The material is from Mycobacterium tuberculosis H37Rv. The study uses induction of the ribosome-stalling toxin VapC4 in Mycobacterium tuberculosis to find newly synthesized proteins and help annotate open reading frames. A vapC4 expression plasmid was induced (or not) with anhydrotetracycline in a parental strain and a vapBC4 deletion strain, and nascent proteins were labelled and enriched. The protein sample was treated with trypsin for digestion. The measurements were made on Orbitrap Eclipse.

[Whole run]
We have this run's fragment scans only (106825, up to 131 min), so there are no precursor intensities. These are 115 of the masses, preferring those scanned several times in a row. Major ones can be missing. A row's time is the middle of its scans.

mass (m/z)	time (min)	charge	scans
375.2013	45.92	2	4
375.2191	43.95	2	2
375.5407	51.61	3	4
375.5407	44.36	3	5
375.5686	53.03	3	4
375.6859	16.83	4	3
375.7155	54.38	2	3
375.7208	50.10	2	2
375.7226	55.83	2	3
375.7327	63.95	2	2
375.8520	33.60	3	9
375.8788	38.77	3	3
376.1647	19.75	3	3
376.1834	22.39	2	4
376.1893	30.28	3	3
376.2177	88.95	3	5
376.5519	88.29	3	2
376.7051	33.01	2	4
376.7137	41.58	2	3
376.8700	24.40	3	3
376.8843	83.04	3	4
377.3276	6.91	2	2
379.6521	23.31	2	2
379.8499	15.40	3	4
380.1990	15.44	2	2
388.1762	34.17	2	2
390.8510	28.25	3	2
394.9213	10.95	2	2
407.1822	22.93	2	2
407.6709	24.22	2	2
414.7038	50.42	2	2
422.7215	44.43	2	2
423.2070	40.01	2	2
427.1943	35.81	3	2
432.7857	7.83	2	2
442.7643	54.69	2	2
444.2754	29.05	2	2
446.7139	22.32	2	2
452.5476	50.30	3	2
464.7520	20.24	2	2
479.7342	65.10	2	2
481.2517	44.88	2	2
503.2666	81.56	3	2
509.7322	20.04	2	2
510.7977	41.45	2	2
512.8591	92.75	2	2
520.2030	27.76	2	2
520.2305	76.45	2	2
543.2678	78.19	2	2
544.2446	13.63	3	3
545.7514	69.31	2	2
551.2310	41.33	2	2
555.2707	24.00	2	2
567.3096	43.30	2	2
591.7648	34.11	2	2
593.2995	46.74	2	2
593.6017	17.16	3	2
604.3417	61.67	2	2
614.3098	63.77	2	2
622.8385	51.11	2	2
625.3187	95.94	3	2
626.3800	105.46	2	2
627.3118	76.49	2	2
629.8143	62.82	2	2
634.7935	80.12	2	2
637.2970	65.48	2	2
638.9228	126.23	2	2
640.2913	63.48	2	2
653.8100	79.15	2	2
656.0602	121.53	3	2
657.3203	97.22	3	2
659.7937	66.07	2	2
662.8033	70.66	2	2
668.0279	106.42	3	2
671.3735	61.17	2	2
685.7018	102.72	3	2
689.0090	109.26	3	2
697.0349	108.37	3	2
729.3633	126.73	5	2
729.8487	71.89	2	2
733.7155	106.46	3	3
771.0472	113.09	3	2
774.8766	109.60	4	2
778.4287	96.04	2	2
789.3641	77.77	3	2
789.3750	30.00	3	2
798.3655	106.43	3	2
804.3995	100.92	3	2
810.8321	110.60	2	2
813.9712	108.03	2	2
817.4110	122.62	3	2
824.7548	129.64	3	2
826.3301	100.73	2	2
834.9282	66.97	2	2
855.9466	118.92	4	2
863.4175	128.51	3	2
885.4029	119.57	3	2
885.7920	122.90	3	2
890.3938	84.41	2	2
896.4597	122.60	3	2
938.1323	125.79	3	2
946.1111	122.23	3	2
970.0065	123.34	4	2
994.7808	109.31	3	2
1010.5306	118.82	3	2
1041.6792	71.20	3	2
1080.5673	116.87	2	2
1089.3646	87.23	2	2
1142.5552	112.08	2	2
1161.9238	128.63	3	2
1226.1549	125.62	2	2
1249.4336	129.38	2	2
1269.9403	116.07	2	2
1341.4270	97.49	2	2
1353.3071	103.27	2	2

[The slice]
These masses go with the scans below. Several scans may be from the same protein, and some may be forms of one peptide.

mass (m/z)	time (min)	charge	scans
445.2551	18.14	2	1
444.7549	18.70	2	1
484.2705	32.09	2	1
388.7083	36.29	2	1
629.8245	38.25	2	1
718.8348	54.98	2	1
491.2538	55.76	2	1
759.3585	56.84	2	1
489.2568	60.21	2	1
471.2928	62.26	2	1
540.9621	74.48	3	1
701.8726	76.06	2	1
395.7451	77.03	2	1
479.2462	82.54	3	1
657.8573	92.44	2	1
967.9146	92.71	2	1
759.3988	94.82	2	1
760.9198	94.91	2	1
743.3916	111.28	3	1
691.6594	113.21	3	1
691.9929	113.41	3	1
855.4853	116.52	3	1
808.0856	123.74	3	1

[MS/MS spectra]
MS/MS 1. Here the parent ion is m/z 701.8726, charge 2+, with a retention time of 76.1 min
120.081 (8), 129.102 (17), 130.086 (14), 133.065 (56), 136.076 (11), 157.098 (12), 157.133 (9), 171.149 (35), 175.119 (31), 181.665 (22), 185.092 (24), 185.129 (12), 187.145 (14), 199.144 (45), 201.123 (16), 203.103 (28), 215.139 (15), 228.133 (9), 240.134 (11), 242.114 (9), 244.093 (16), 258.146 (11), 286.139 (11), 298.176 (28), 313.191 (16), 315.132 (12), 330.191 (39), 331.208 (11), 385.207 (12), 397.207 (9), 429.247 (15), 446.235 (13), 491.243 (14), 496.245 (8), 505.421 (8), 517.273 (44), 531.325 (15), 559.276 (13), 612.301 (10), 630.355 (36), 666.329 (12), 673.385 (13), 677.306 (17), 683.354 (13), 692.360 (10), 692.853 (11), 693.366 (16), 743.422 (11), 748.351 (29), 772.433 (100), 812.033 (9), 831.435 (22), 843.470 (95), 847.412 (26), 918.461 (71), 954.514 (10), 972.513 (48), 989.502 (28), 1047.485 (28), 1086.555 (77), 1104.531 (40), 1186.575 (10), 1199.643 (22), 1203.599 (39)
Candidate: not identified
Some peaks fit a peptide that may have been co-isolated: TTLNEAAALAAAER, 2+, precursor 701.37. Ions: y1 175.119, b2 203.103, y4 446.235, y5 517.273, b5 559.276, y6 630.355, y8 772.433, y9 843.470, y10 972.513, y11 1086.555, y12 1199.643

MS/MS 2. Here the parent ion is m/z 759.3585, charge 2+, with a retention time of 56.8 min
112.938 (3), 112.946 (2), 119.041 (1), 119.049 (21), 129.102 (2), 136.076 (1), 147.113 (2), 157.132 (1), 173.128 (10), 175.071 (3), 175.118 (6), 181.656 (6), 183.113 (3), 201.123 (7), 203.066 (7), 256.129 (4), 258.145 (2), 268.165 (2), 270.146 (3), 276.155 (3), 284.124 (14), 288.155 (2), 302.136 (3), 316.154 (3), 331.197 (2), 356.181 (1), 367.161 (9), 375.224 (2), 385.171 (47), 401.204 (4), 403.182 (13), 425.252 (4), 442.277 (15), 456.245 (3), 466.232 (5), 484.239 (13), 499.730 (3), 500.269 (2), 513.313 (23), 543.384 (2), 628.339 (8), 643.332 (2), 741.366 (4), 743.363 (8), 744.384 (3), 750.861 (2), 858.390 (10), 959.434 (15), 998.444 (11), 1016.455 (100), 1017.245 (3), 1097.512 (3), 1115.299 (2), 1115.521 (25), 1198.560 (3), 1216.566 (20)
Candidate: DSVTVGTDDDAPGLR
ID confidence: 99%
From: Possible conserved transmembrane protein (Rv0200, O53651)
Peak labels:
y10 1016.455
b4-H2O 385.171
y11 1115.521
y5 513.313
y12 1216.566
y9 959.434
y4 442.277
b3-H2O 284.124
b4 403.182
b5-H2O 484.239
y10-H2O 998.444
y8 858.390
int(VT-CO) 173.128
y6 628.339
y7 743.363
b2 203.066
int(VT) 201.123
y1 175.118
y4-NH3 425.252
b3 302.136
y10-H2O++ 499.730
y12-H2O 1198.560
y11-H2O 1097.512
int(SVT-H2O) 270.146
int(VT-H2O) 183.113
a2 175.071
int(TVG) 258.145
int(SVT) 288.155
int(PGL) 268.165

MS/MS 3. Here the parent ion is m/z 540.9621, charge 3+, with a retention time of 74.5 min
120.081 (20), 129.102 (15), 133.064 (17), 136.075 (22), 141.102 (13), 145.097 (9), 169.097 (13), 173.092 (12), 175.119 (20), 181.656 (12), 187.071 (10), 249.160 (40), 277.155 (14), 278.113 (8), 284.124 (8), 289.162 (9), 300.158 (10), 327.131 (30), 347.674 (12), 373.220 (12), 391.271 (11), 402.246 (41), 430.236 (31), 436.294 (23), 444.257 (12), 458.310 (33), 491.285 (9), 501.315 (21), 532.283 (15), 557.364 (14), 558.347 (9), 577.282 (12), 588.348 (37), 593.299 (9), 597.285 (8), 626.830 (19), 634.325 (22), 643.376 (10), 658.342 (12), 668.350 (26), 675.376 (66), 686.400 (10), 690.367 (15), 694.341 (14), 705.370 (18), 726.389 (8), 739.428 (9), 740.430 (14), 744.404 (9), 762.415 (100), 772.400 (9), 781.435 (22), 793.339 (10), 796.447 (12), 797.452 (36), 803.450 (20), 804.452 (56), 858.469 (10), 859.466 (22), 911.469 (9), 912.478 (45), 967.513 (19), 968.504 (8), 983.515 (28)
Candidate: KPPLPGGDPSSSVLNR
ID confidence: 99%
From: Putative secreted protein Rv0236A (Rv0236A, P9WLB1)
Peak labels:
b8 762.415
y6 675.376
y3 402.246
y5 588.348
b9++ 430.236
int(PGGD) 327.131
b4 436.294
b9 859.466
y4 501.315
y1 175.119
y6-NH3 658.342
y2 289.162
b8-H2O 744.404
y12++ 593.299
Another precursor seems to contribute: LYLIETAEK, 2+, precursor 540.30. Ions: b2 277.155, y5 577.282, y6 690.367, y7 803.450, b7 804.452

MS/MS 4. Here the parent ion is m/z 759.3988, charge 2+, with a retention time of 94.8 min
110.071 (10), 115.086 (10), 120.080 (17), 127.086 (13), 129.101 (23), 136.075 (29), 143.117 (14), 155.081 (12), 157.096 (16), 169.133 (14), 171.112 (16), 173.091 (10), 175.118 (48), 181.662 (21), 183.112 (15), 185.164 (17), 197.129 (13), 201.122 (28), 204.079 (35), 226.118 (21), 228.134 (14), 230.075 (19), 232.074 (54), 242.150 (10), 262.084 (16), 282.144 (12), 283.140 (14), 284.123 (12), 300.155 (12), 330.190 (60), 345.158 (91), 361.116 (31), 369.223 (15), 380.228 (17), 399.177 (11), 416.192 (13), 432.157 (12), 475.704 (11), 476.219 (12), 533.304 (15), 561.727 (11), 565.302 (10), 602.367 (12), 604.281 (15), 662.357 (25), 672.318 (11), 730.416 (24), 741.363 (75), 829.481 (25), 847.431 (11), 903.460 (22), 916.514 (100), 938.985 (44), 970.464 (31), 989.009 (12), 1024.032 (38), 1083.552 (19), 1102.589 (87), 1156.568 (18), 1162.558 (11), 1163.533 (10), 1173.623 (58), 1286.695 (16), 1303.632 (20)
Candidate: C[+57.0215]ALAWSVQTAALAR
ID confidence: 99%
From: Ribose-5-phosphate isomerase B (rpiB, P9WKD7)
Peak labels:
y9 916.514
b3 345.158
y10 1102.589
y11 1173.623
b2 232.074
y1 175.118
a2 204.079
y8 829.481
y7 730.416
y12 1286.695
b4 416.192
y6 602.367
Another precursor seems to contribute: NDMAVLEAEGYITQPHTSSGR, 3+, precursor 759.36. Ions: b2 230.075, b3 361.116, y7 741.363, y9 970.464, y10 1083.552, y12 1303.632

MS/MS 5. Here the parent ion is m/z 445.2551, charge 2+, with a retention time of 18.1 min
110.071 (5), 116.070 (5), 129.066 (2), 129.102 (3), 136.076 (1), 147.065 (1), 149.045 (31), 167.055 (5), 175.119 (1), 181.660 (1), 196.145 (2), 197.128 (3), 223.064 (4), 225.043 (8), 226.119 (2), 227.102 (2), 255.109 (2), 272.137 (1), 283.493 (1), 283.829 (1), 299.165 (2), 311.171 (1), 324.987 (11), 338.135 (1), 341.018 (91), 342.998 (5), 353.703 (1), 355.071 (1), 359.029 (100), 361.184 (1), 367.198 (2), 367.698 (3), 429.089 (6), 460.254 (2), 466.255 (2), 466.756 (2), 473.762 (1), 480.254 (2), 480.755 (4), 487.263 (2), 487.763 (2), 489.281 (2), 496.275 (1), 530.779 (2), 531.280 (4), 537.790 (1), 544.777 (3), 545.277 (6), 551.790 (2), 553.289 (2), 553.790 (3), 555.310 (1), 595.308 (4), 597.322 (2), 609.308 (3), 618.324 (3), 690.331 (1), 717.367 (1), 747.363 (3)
Candidate: RGSVSGAVR at M+1
ID confidence: 30%
From: Uncharacterized NTE family protein Rv2565 (Rv2565, P9WIY7) (or a close relative), if the peptide is right
Peak labels:
b7-H2O 597.322
y5 489.281
b5 487.263
y1 175.119

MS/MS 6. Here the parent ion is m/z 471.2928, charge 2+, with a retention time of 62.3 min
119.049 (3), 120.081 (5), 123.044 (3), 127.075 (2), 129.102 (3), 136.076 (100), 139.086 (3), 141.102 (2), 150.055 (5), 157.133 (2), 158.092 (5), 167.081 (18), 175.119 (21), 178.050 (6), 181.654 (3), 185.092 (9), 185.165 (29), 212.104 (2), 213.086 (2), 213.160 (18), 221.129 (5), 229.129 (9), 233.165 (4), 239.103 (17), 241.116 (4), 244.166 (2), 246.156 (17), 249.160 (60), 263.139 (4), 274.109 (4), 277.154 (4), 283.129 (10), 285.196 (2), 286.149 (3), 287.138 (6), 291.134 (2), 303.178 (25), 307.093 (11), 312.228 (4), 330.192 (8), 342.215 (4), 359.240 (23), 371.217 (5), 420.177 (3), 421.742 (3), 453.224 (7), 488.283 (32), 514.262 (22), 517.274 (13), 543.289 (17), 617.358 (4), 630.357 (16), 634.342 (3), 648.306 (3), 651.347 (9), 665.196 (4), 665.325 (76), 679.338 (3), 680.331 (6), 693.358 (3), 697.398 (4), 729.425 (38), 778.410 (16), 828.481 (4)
Candidate: LVVLVDQR
ID confidence: 99%
From: Uncharacterized NTE family protein Rv2565 (Rv2565, P9WIY7) (or a close relative)
Peak labels:
y6 729.425
a2 185.165
y2 303.178
y1 175.119
b2 213.160
y5 630.357
y4 517.274
y1-NH3 158.092
b3 312.228
y2-NH3 286.149

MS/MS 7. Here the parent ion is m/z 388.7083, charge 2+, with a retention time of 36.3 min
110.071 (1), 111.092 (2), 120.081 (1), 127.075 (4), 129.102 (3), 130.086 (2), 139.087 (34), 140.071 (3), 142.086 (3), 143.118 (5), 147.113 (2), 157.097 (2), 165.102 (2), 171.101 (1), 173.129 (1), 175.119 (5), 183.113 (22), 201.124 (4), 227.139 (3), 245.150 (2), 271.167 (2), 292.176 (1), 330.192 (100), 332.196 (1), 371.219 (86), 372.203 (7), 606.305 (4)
Candidate: GIGTAMAR
ID confidence: 90%
From: Mycothiol acetyltransferase (mshD, P9WJM7)
Peak labels:
y1 175.119
a2 143.118
y6 606.305

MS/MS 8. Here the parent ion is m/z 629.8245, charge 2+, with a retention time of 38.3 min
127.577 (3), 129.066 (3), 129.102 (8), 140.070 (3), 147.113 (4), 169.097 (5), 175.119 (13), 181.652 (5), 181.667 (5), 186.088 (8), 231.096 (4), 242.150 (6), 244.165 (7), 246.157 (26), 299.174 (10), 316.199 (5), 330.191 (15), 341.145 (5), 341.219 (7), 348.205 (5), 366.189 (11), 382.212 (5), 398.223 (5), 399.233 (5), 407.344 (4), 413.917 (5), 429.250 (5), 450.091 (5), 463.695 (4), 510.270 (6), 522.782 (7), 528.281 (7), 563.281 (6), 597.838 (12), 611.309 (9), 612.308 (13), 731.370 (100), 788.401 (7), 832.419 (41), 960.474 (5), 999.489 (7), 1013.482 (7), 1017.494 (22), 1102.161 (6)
Candidate: AGLGQTPATTDAR
ID confidence: 99%
From: Peptidoglycan-binding protein ArfA (arfA, P9WIU5)
Peak labels:
y7 731.370
y8 832.419
y2 246.157
y10 1017.494
y1 175.119
y7++ 366.189
b4 299.174
int(GQ) 186.088
b11 1013.482
b6 528.281
y10-H2O 999.489
b6-H2O 510.270
b3 242.150
y5 563.281
y9 960.474
int(PA) 169.097
b2 129.066

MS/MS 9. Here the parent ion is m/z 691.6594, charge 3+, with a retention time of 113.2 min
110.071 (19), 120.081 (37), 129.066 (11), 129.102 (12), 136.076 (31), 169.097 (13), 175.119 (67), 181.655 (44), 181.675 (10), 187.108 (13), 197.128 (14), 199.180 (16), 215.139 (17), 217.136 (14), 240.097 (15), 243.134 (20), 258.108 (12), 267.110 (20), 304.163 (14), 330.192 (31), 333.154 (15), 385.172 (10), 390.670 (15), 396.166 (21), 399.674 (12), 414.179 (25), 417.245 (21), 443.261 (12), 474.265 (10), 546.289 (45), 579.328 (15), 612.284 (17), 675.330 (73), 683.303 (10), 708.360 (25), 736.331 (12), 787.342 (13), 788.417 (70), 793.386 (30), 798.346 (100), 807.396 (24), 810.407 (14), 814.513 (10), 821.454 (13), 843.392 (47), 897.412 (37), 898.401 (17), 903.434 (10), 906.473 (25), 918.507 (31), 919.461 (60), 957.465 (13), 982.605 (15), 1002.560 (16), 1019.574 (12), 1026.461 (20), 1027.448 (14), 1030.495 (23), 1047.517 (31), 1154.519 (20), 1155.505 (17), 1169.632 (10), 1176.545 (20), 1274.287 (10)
Candidate: HEFPTADVEQMLEEIER
ID confidence: 99%
From: Putative antitoxin VapB13 (vapB13, P9WJ51)
Peak labels:
b7 798.346
y5 675.330
y6 788.417
y1 175.119
y7 919.461
y4 546.289
b8 897.412
F immonium 120.081
y8 1047.517
b3 414.179
y8-NH3 1030.495
b3-H2O 396.166
y3 417.245
b10 1154.519
b9 1026.461
b2 267.110
int(LE) 243.134
y9 1176.545
H immonium 110.071
b5 612.284
int(LE-CO) 215.139
b7-H2O++ 390.670
b6-H2O++ 333.154
int(EQ-H2O) 240.097
y2 304.163
b7++ 399.674
int(EQ) 258.108
int(PTAD) 385.172
b6 683.303

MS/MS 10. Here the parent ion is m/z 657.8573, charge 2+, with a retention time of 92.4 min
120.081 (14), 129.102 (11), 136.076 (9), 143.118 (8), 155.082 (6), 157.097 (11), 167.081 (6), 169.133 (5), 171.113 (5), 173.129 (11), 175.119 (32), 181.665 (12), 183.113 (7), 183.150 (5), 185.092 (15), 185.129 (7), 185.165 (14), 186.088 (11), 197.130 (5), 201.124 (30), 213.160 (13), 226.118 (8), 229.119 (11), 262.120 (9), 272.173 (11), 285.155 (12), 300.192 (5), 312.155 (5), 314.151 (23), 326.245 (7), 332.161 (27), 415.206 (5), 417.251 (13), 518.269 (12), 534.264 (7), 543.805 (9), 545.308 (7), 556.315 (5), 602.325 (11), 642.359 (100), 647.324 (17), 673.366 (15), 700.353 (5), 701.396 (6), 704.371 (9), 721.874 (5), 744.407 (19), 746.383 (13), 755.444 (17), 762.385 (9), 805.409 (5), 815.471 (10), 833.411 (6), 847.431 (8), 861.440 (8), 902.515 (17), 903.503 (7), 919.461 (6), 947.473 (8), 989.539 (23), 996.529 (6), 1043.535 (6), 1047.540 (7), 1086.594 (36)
Candidate: VEPSFLPGVVDR
ID confidence: 99%
From: L-cysteine desulfhydrase Cds1 (cds1, O69652)
Peak labels:
y6 642.359
y10 1086.594
y1 175.119
a2 201.124
int(PSF) 332.161
y9 989.539
int(PSF-H2O) 314.151
y8 902.515
y7 755.444
b6 673.366
F immonium 120.081
b2 229.119
y10++ 543.805
y5 545.308
Another precursor seems to contribute: ANVIDVSPESLTVEATGNR, 3+, precursor 658.00. Ions: b2 186.088, b3 285.155, y5 518.269, y7 746.383, y8 847.431, y10 1047.540

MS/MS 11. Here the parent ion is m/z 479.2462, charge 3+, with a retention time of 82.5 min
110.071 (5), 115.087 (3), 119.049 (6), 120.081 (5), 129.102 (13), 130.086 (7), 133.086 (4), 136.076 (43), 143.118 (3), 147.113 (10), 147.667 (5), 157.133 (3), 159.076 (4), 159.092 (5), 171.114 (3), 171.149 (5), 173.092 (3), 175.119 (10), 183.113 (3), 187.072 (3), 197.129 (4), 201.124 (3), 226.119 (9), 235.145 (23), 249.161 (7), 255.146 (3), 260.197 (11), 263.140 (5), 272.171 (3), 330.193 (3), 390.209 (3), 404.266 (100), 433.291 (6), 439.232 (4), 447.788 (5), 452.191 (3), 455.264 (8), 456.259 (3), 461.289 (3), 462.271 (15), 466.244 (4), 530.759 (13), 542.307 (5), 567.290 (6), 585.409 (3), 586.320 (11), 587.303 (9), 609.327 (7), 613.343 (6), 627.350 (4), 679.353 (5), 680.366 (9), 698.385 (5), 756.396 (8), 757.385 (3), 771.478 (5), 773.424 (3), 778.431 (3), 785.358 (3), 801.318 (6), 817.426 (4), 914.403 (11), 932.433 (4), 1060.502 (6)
Candidate: VYLGADHAGYELK
ID confidence: 99%
From: Ribose-5-phosphate isomerase B (rpiB, P9WKD7)
Peak labels:
Y immonium 136.076
a2 235.145
y1-H2O 129.102
y10++ 530.759
y2 260.197
y1 147.113
y6 680.366
y11++ 587.303
y1-NH3 130.086
y5 609.327
y10 1060.502
H immonium 110.071
b2 263.140
y7 817.426

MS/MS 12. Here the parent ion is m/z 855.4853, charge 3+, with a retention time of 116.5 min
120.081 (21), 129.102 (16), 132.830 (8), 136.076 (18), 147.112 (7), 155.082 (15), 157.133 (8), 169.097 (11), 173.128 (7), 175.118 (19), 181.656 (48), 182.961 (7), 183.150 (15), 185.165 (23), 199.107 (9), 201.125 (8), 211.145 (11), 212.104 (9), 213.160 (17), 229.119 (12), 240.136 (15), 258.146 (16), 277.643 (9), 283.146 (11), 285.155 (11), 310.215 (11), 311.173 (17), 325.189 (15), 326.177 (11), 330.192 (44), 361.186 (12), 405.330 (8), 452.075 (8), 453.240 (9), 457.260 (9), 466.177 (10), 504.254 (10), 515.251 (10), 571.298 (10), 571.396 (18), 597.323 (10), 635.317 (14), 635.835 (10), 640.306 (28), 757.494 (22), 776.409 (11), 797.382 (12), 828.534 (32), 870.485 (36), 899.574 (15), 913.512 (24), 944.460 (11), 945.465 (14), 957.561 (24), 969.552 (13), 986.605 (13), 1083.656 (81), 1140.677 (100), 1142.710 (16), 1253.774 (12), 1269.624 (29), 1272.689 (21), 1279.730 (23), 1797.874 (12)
Candidate: GVTAQAATLAAGVEAIGPSAASVAVILR
ID confidence: 90%
From: Possible conserved transmembrane protein (Rv0200, O53651)
Peak labels:
y12 1140.677
y11 1083.656
y8 828.534
y7 757.494
y1 175.118
y5 571.396
b4-H2O 311.173
b3 258.146
a2 129.102
y9 899.574
b3-H2O 240.136
y10 986.605
y13 1253.774

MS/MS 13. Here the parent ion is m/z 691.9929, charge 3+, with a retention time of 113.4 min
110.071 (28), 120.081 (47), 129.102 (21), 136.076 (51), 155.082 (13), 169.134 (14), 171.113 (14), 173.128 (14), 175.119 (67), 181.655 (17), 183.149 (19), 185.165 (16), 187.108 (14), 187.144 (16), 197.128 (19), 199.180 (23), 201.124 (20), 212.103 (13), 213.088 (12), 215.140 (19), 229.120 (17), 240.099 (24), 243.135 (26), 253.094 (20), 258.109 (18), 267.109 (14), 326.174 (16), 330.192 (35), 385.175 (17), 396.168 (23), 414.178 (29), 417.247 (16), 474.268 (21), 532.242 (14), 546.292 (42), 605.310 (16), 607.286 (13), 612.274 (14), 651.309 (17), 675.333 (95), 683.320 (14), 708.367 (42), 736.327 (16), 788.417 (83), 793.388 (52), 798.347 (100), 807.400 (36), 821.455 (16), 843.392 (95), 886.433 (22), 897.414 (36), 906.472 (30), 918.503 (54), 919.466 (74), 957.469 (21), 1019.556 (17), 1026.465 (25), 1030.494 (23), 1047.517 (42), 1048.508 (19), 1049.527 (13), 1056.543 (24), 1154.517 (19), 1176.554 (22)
Candidate: HEFPTADVEQMLEEIER at M+1
ID confidence: 99%
From: Putative antitoxin VapB13 (vapB13, P9WJ51)
Peak labels:
b7 798.347
y5 675.333
y6 788.417
y7 919.466
y1 175.119
F immonium 120.081
y8 1047.517
y4 546.292
b8 897.414
b3 414.178
H immonium 110.071
int(LE) 243.135
b9 1026.465
int(EQ-H2O) 240.099
b3-H2O 396.168
y8-NH3 1030.494
y9 1176.554
int(VE-CO) 201.124
b10 1154.517
int(LE-CO) 215.140
int(EQ) 258.109
int(PTAD) 385.175
int(VE) 229.120
y3 417.247
b6 683.320
b2 267.109
b5 612.274

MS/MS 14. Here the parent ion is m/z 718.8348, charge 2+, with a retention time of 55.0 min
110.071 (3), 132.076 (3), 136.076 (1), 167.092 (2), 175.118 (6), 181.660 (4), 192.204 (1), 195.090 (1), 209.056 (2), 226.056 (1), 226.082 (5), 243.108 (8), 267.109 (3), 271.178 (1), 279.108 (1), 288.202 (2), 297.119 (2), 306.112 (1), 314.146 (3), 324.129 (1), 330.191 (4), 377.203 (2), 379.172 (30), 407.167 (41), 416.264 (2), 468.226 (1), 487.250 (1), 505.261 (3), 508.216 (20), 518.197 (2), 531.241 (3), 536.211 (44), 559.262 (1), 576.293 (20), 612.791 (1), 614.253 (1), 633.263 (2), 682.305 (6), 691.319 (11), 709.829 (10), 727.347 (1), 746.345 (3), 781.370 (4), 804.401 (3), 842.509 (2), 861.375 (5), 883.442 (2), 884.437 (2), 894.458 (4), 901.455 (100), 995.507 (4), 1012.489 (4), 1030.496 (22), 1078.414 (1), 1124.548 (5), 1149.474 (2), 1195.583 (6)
Candidate: [-17.0265]-QTGHEPIDC[+57.0215]GALR
ID confidence: 99%
From: Ribose-5-phosphate isomerase B (rpiB, P9WKD7)
Peak labels:
y8 901.455
b5 536.211
b4 407.167
a4 379.172
y9 1030.496
y5 576.293
a5 508.216
y6 691.319
prec-H2O++ 709.829
y1 175.118
b8 861.375
y9-H2O 1012.489
b7 746.345
H immonium 110.071
y7 804.401
int(HE) 267.109
y8-NH3 884.437
b6 633.263
b5-H2O 518.197
y2 288.202
y4 416.264
b11 1149.474
y8-H2O 883.442
int(GHE) 324.129
y5-NH3 559.262
y11++ 612.791
b10 1078.414
y2-NH3 271.178

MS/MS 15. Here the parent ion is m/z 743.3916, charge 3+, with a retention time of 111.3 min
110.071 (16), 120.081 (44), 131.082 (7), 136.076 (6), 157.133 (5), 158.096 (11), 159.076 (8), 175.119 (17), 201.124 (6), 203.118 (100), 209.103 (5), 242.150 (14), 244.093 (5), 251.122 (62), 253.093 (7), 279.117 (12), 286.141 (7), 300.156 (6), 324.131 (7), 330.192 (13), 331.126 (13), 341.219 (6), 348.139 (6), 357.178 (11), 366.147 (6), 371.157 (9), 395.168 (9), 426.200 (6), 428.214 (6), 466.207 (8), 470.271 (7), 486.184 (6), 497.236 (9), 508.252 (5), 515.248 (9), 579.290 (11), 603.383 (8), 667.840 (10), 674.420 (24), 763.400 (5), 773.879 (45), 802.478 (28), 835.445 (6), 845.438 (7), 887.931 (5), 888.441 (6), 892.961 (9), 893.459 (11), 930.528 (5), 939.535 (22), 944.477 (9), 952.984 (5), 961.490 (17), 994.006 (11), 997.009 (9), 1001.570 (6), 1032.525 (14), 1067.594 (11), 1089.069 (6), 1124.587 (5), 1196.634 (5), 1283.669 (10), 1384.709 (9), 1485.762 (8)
Candidate: LQVLLDPDEW[+3.9949]EELREIAR
ID confidence: 35%
From: Putative antitoxin VapB13 (vapB13, P9WJ51), if the peptide is right
Peak labels:
y12++ 773.879
y1 175.119
b2 242.150
y16++ 994.006
y10++ 667.840
y15++ 944.477
y4-H2O 470.271
b3 341.219
y14++ iso1 888.441
y14++ 887.931

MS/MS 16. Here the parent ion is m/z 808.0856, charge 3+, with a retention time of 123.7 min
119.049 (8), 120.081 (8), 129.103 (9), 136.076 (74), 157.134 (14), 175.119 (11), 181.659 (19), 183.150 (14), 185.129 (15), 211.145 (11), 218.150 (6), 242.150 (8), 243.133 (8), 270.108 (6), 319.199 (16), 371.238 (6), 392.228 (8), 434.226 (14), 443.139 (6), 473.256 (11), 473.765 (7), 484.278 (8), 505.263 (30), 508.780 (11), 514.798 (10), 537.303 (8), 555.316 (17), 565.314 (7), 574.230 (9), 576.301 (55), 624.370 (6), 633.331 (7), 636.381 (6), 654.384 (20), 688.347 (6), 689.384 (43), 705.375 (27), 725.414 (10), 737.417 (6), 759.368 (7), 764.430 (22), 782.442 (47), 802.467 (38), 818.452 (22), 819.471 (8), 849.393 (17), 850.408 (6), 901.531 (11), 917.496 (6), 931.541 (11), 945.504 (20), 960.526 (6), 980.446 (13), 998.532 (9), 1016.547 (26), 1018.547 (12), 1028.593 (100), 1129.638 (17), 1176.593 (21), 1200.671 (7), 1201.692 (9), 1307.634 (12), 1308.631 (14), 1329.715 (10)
Candidate: IAAETFTDMLEATPLLQSAMLR
ID confidence: 99%
From: Uncharacterized NTE family protein Rv2565 (Rv2565, P9WIY7) (or a close relative)
Peak labels:
y9 1028.593
y6 705.375
y7 818.452
y10 1129.638
b8 849.393
b2 185.129
a2 157.134
b9 980.446
y8 931.541
y1 175.119
y4-NH3 473.256
y9++ 514.798
y12 1329.715
F immonium 120.081
y10++ 565.314
y11 1200.671
b6 633.331
y6-NH3 688.347
Another precursor seems to contribute: TPTIAAVAGYALGGGC[+57.0215]ELAM[+15.9949]MC[+57.0215]DVLIAADTAK, 4+, precursor 807.64. Ions: y2 218.150, y3 319.199, y4 434.226, b5 484.278, y5 505.263, b6 555.316, y6 576.301, b7 654.384, y7 689.384, b8 725.414, b9 782.442, y8 802.467, y9 901.531, b10 945.504, y11 1176.593, y12 1307.634

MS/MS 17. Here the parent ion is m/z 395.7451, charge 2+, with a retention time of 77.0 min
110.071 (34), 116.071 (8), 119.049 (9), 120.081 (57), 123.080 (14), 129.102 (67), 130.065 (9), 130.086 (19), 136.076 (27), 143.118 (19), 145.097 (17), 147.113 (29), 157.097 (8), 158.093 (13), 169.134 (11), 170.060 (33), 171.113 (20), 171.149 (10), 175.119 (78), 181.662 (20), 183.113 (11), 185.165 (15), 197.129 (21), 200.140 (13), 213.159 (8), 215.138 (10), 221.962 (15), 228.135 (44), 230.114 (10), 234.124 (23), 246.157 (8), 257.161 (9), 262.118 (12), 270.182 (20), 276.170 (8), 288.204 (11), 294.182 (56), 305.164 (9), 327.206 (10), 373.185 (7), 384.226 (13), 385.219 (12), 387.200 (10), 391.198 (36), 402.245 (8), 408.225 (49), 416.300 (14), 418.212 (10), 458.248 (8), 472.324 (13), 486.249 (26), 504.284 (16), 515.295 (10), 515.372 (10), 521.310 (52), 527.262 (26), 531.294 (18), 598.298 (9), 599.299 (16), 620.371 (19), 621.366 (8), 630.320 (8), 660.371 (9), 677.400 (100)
Candidate: IGVLNFK
ID confidence: 99%
From: Uncharacterized NTE family protein Rv2565 (Rv2565, P9WIY7) (or a close relative)
Peak labels:
y6 677.400
y1-H2O 129.102
F immonium 120.081
y2 294.182
y4 521.310
y3 408.225
y3-NH3 391.198
y1 147.113
b3 270.182
b2 171.113
a2 143.118
y1-NH3 130.086
y4-NH3 504.284
int(GVLN) 384.226
int(VLN) 327.206
y6-NH3 660.371
y2-H2O 276.170

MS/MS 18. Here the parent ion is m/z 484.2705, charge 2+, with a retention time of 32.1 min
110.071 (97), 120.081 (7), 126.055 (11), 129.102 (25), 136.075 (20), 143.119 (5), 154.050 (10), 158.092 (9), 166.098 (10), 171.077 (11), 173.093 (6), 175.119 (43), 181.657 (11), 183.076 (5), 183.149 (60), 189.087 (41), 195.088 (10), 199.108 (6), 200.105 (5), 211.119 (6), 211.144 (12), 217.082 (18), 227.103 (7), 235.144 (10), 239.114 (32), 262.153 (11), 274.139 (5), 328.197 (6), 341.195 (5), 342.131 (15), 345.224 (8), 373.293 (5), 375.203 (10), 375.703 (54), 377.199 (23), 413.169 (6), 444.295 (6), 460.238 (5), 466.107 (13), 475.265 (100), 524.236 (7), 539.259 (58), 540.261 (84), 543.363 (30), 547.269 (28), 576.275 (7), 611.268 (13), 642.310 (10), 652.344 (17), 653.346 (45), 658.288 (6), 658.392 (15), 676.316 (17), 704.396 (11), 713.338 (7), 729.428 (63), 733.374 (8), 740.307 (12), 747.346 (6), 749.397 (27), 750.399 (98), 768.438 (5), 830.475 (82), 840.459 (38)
Candidate: HTADVVAVR
ID confidence: 99%
From: Endoribonuclease MazF4 (mazF4, P9WII5)
Peak labels:
prec-H2O++ 475.265
H immonium 110.071
y8 830.475
y7 729.428
y1 175.119
b2 239.114
y5 543.363
y6 658.392
y1-NH3 158.092
y3 345.224
y4 444.295
a2 211.119
y3-NH3 328.197
Another precursor seems to contribute: TKPEDAAESM[+15.9949]AMR, 3+, precursor 484.89. Ions: y3 377.199, y4 524.236, y5 611.268, b6 642.310, y6 740.307

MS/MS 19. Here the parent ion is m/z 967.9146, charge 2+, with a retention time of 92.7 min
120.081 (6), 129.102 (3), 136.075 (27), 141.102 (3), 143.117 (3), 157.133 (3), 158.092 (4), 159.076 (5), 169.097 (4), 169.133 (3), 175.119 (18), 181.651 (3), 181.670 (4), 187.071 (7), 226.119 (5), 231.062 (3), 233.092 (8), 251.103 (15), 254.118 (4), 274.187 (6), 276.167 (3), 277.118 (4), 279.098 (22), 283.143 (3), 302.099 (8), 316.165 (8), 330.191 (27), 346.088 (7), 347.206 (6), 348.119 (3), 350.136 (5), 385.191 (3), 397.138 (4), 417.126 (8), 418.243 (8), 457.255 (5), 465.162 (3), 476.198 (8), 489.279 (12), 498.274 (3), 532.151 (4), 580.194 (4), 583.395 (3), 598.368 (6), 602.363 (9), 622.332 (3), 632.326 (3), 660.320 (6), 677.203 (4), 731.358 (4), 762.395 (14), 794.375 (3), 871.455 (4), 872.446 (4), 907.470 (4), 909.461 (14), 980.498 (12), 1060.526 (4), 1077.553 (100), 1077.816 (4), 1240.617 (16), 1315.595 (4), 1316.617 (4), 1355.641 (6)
Candidate: YDADDDYPAFC[+57.0215]IAAATR
ID confidence: 99%
From: Ribose-5-phosphate isomerase B (rpiB, P9WKD7)
Peak labels:
y10 1077.553
Y immonium 136.075
b2 279.098
y1 175.119
y11 1240.617
a2 251.103
y7 762.395
y8 909.461
y5 489.279
y9 980.498
y6 602.363
int(PAFC[+57.0215]) 476.198
int(DAD) 302.099
int(DADD) 417.126
y4 418.243
int(PAF) 316.165
int(DA) 187.071
int(DDD) 346.088
y3 347.206
y12 1355.641
F immonium 120.081
int(PAFC[+57.0215]IA) 660.320
int(DA-CO) 159.076
b3 350.136
y10-NH3 1060.526
int(PA) 169.097
y1-NH3 158.092
b6-H2O 677.203
b5 580.194
y2 276.167
b4 465.162
int(DD) 231.062
int(PA-CO) 141.102

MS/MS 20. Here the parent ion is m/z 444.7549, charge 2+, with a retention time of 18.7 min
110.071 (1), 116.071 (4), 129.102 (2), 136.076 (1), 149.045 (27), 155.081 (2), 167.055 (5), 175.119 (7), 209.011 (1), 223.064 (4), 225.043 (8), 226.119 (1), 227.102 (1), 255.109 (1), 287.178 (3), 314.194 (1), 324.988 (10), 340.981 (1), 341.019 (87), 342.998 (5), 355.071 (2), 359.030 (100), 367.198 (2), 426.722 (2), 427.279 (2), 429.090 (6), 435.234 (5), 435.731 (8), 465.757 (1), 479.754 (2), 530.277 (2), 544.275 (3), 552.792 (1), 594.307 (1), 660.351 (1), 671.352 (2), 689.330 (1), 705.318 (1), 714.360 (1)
Candidate: RGSVSGAVR
ID confidence: 90%
From: Uncharacterized NTE family protein Rv2565 (Rv2565, P9WIY7) (or a close relative)
Peak labels:
y1 175.119
b6 544.275

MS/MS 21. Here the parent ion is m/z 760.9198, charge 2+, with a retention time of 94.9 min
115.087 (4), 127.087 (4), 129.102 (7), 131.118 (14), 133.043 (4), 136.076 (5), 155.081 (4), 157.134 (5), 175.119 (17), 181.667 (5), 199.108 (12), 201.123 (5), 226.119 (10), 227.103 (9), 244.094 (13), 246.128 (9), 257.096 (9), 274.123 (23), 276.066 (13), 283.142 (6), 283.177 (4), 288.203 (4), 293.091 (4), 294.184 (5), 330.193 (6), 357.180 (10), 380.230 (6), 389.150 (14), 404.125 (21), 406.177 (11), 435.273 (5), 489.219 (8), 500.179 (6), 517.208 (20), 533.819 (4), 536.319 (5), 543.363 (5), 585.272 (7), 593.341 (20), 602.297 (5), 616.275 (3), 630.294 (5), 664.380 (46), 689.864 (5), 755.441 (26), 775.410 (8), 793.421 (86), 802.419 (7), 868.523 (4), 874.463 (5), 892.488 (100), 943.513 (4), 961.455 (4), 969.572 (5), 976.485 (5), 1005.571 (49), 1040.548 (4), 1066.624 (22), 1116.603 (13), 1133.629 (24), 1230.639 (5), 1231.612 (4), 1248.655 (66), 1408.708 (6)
Candidate: DIPEPTIPDGVVIR
ID confidence: 90%
From: Mycothiol acetyltransferase (mshD, P9WJM7)
Peak labels:
y7 755.441
y10 1066.624
y1 175.119
y5 543.363
a2 201.123
y9 969.572
y8 868.523
y2 288.203
y10++ 533.819
Another precursor seems to contribute: LC[+57.0215]DQLVEAGTFIR, 2+, precursor 761.39. Ions: b2 274.123, b3 389.150, y3 435.273, b4 517.208, y4 536.319, y5 593.341, b5 630.294, y6 664.380, y7 793.421, y8 892.488, y9 1005.571, y10 1133.629, y11 1248.655

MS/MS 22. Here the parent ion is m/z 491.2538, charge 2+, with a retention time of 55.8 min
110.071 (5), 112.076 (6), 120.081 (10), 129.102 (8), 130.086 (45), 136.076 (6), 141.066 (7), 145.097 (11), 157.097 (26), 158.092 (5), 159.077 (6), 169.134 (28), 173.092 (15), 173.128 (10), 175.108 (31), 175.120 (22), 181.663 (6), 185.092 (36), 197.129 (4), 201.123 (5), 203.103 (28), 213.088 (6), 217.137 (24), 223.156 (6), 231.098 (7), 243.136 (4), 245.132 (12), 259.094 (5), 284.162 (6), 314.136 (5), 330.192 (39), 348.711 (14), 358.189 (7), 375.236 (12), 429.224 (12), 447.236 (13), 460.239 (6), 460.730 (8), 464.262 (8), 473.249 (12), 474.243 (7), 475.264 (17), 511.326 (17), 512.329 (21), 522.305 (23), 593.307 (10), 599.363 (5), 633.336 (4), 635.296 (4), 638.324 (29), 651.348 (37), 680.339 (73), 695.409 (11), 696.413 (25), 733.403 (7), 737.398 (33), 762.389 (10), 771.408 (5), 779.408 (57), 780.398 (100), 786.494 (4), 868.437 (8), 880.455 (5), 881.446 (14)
Candidate: TTVSEW[+3.9949]VR
ID confidence: 90%
From: Putative antitoxin VapB13 (vapB13, P9WJ51)
Peak labels:
y5 680.339
y6 779.408
b2-H2O 185.092
a2 175.108
b2 203.103
y1 175.120
y3-NH3 447.236
y4 593.307
y3 464.262
b3-H2O 284.162
y7 880.455
y1-NH3 158.092

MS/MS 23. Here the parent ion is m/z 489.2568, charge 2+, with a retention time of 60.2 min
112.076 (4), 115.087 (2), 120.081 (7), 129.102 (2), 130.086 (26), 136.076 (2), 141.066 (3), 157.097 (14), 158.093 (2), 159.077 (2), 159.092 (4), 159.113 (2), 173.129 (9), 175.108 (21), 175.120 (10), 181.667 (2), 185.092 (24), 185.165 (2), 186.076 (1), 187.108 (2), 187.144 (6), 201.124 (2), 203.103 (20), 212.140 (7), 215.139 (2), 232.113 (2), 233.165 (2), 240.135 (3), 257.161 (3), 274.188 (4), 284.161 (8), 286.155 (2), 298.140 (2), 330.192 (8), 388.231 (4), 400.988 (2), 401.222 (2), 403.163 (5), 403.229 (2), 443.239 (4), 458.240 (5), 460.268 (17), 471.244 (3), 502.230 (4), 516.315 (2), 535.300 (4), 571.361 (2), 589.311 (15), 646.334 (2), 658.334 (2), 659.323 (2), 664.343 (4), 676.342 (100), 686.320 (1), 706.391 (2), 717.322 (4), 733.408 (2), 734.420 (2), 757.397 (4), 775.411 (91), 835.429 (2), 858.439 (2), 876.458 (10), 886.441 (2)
Against scan 22, the neutral mass is about 3.99 Da lighter. Recurring here: that scan's b2 and y1. Shifted by that mass: that scan's y3 to 460.268, y4 to 589.311, y5 to 676.342, y6 to 775.411, y7 to 876.458.
Candidate: TTVSEWVR
ID confidence: 99%
From: Putative antitoxin VapB13 (vapB13, P9WJ51)
Peak labels:
y5 676.342
y6 775.411
b2-H2O 185.092
a2 175.108
b2 203.103
y3 460.268
y4 589.311
y7 876.458
y1 175.120
int(TV-CO) 173.129
b3-H2O 284.161
int(SEW) 403.163
y2 274.188
W immonium 159.092
y3-NH3 443.239
int(VSEW) 502.230
y6-H2O 757.397
y2-NH3 257.161
y5-H2O 658.334
int(VS) 187.108
y1-NH3 158.093
y4-H2O++ 286.155
int(TV) 201.124
y5-NH3 659.323
int(VS-CO) 159.113
b6-H2O 686.320

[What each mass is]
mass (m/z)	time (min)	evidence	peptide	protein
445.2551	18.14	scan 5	RGSVSGAVR at M+1 (only a guess)	Rv2565 (or a close relative), if the peptide is right
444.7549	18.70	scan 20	RGSVSGAVR	Rv2565 (or a close relative)
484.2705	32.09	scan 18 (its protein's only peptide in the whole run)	HTADVVAVR	mazF4 (rests on one peptide)
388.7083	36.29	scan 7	GIGTAMAR	mshD
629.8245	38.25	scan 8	AGLGQTPATTDAR	arfA
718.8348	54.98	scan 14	[-17.0265]-QTGHEPIDC[+57.0215]GALR	rpiB
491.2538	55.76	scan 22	TTVSEW[+3.9949]VR	vapB13
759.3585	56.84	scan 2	DSVTVGTDDDAPGLR	Possible conserved transmembrane protein (O53651)
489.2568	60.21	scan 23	TTVSEWVR	vapB13
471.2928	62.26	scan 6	LVVLVDQR	Rv2565 (or a close relative)
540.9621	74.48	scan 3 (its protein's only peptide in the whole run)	KPPLPGGDPSSSVLNR	Rv0236A (rests on one peptide)
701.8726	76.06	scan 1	not assigned	-
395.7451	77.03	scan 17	IGVLNFK	Rv2565 (or a close relative)
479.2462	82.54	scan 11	VYLGADHAGYELK	rpiB
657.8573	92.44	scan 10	VEPSFLPGVVDR	cds1
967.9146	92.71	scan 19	YDADDDYPAFC[+57.0215]IAAATR	rpiB
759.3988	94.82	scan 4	C[+57.0215]ALAWSVQTAALAR	rpiB
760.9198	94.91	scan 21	DIPEPTIPDGVVIR	mshD
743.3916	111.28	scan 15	LQVLLDPDEW[+3.9949]EELREIAR (only a guess)	vapB13, if the peptide is right
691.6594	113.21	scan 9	HEFPTADVEQMLEEIER	vapB13
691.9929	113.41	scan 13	HEFPTADVEQMLEEIER at M+1	vapB13
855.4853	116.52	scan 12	GVTAQAATLAAGVEAIGPSAASVAVILR	Possible conserved transmembrane protein (O53651)
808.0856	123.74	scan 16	IAAETFTDMLEATPLLQSAMLR	Rv2565 (or a close relative)

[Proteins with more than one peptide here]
- Scans 2 and 12: 2 peptides of Possible conserved transmembrane protein (Rv0200, O53651). These scans cover residues 60-74 and 163-190 of its 229 residues.
- Scans 4, 11, 14 and 19: 4 peptides of Ribose-5-phosphate isomerase B (rpiB, P9WKD7). These scans cover residues 6-18, 27-56 and 87-100 of its 162 residues.
- Scans 6, 16, 17 and 20: 4 peptides of Uncharacterized NTE family protein Rv2565 (Rv2565, P9WIY7). These scans cover residues 114-135, 243-250, 427-435 and 552-558 of its 583 residues. Each could also come from a close relative. Scan 5 may belong here too.
- Scans 7 and 21: 2 peptides of Mycothiol acetyltransferase (mshD, P9WJM7). These scans cover residues 90-97 and 142-155 of its 315 residues.
- Scans 9, 13, 22 and 23: 2 peptides of Putative antitoxin VapB13 (vapB13, P9WJ51). These scans cover residues 26-33 and 61-77 of its 87 residues. Scan 15 may belong here too.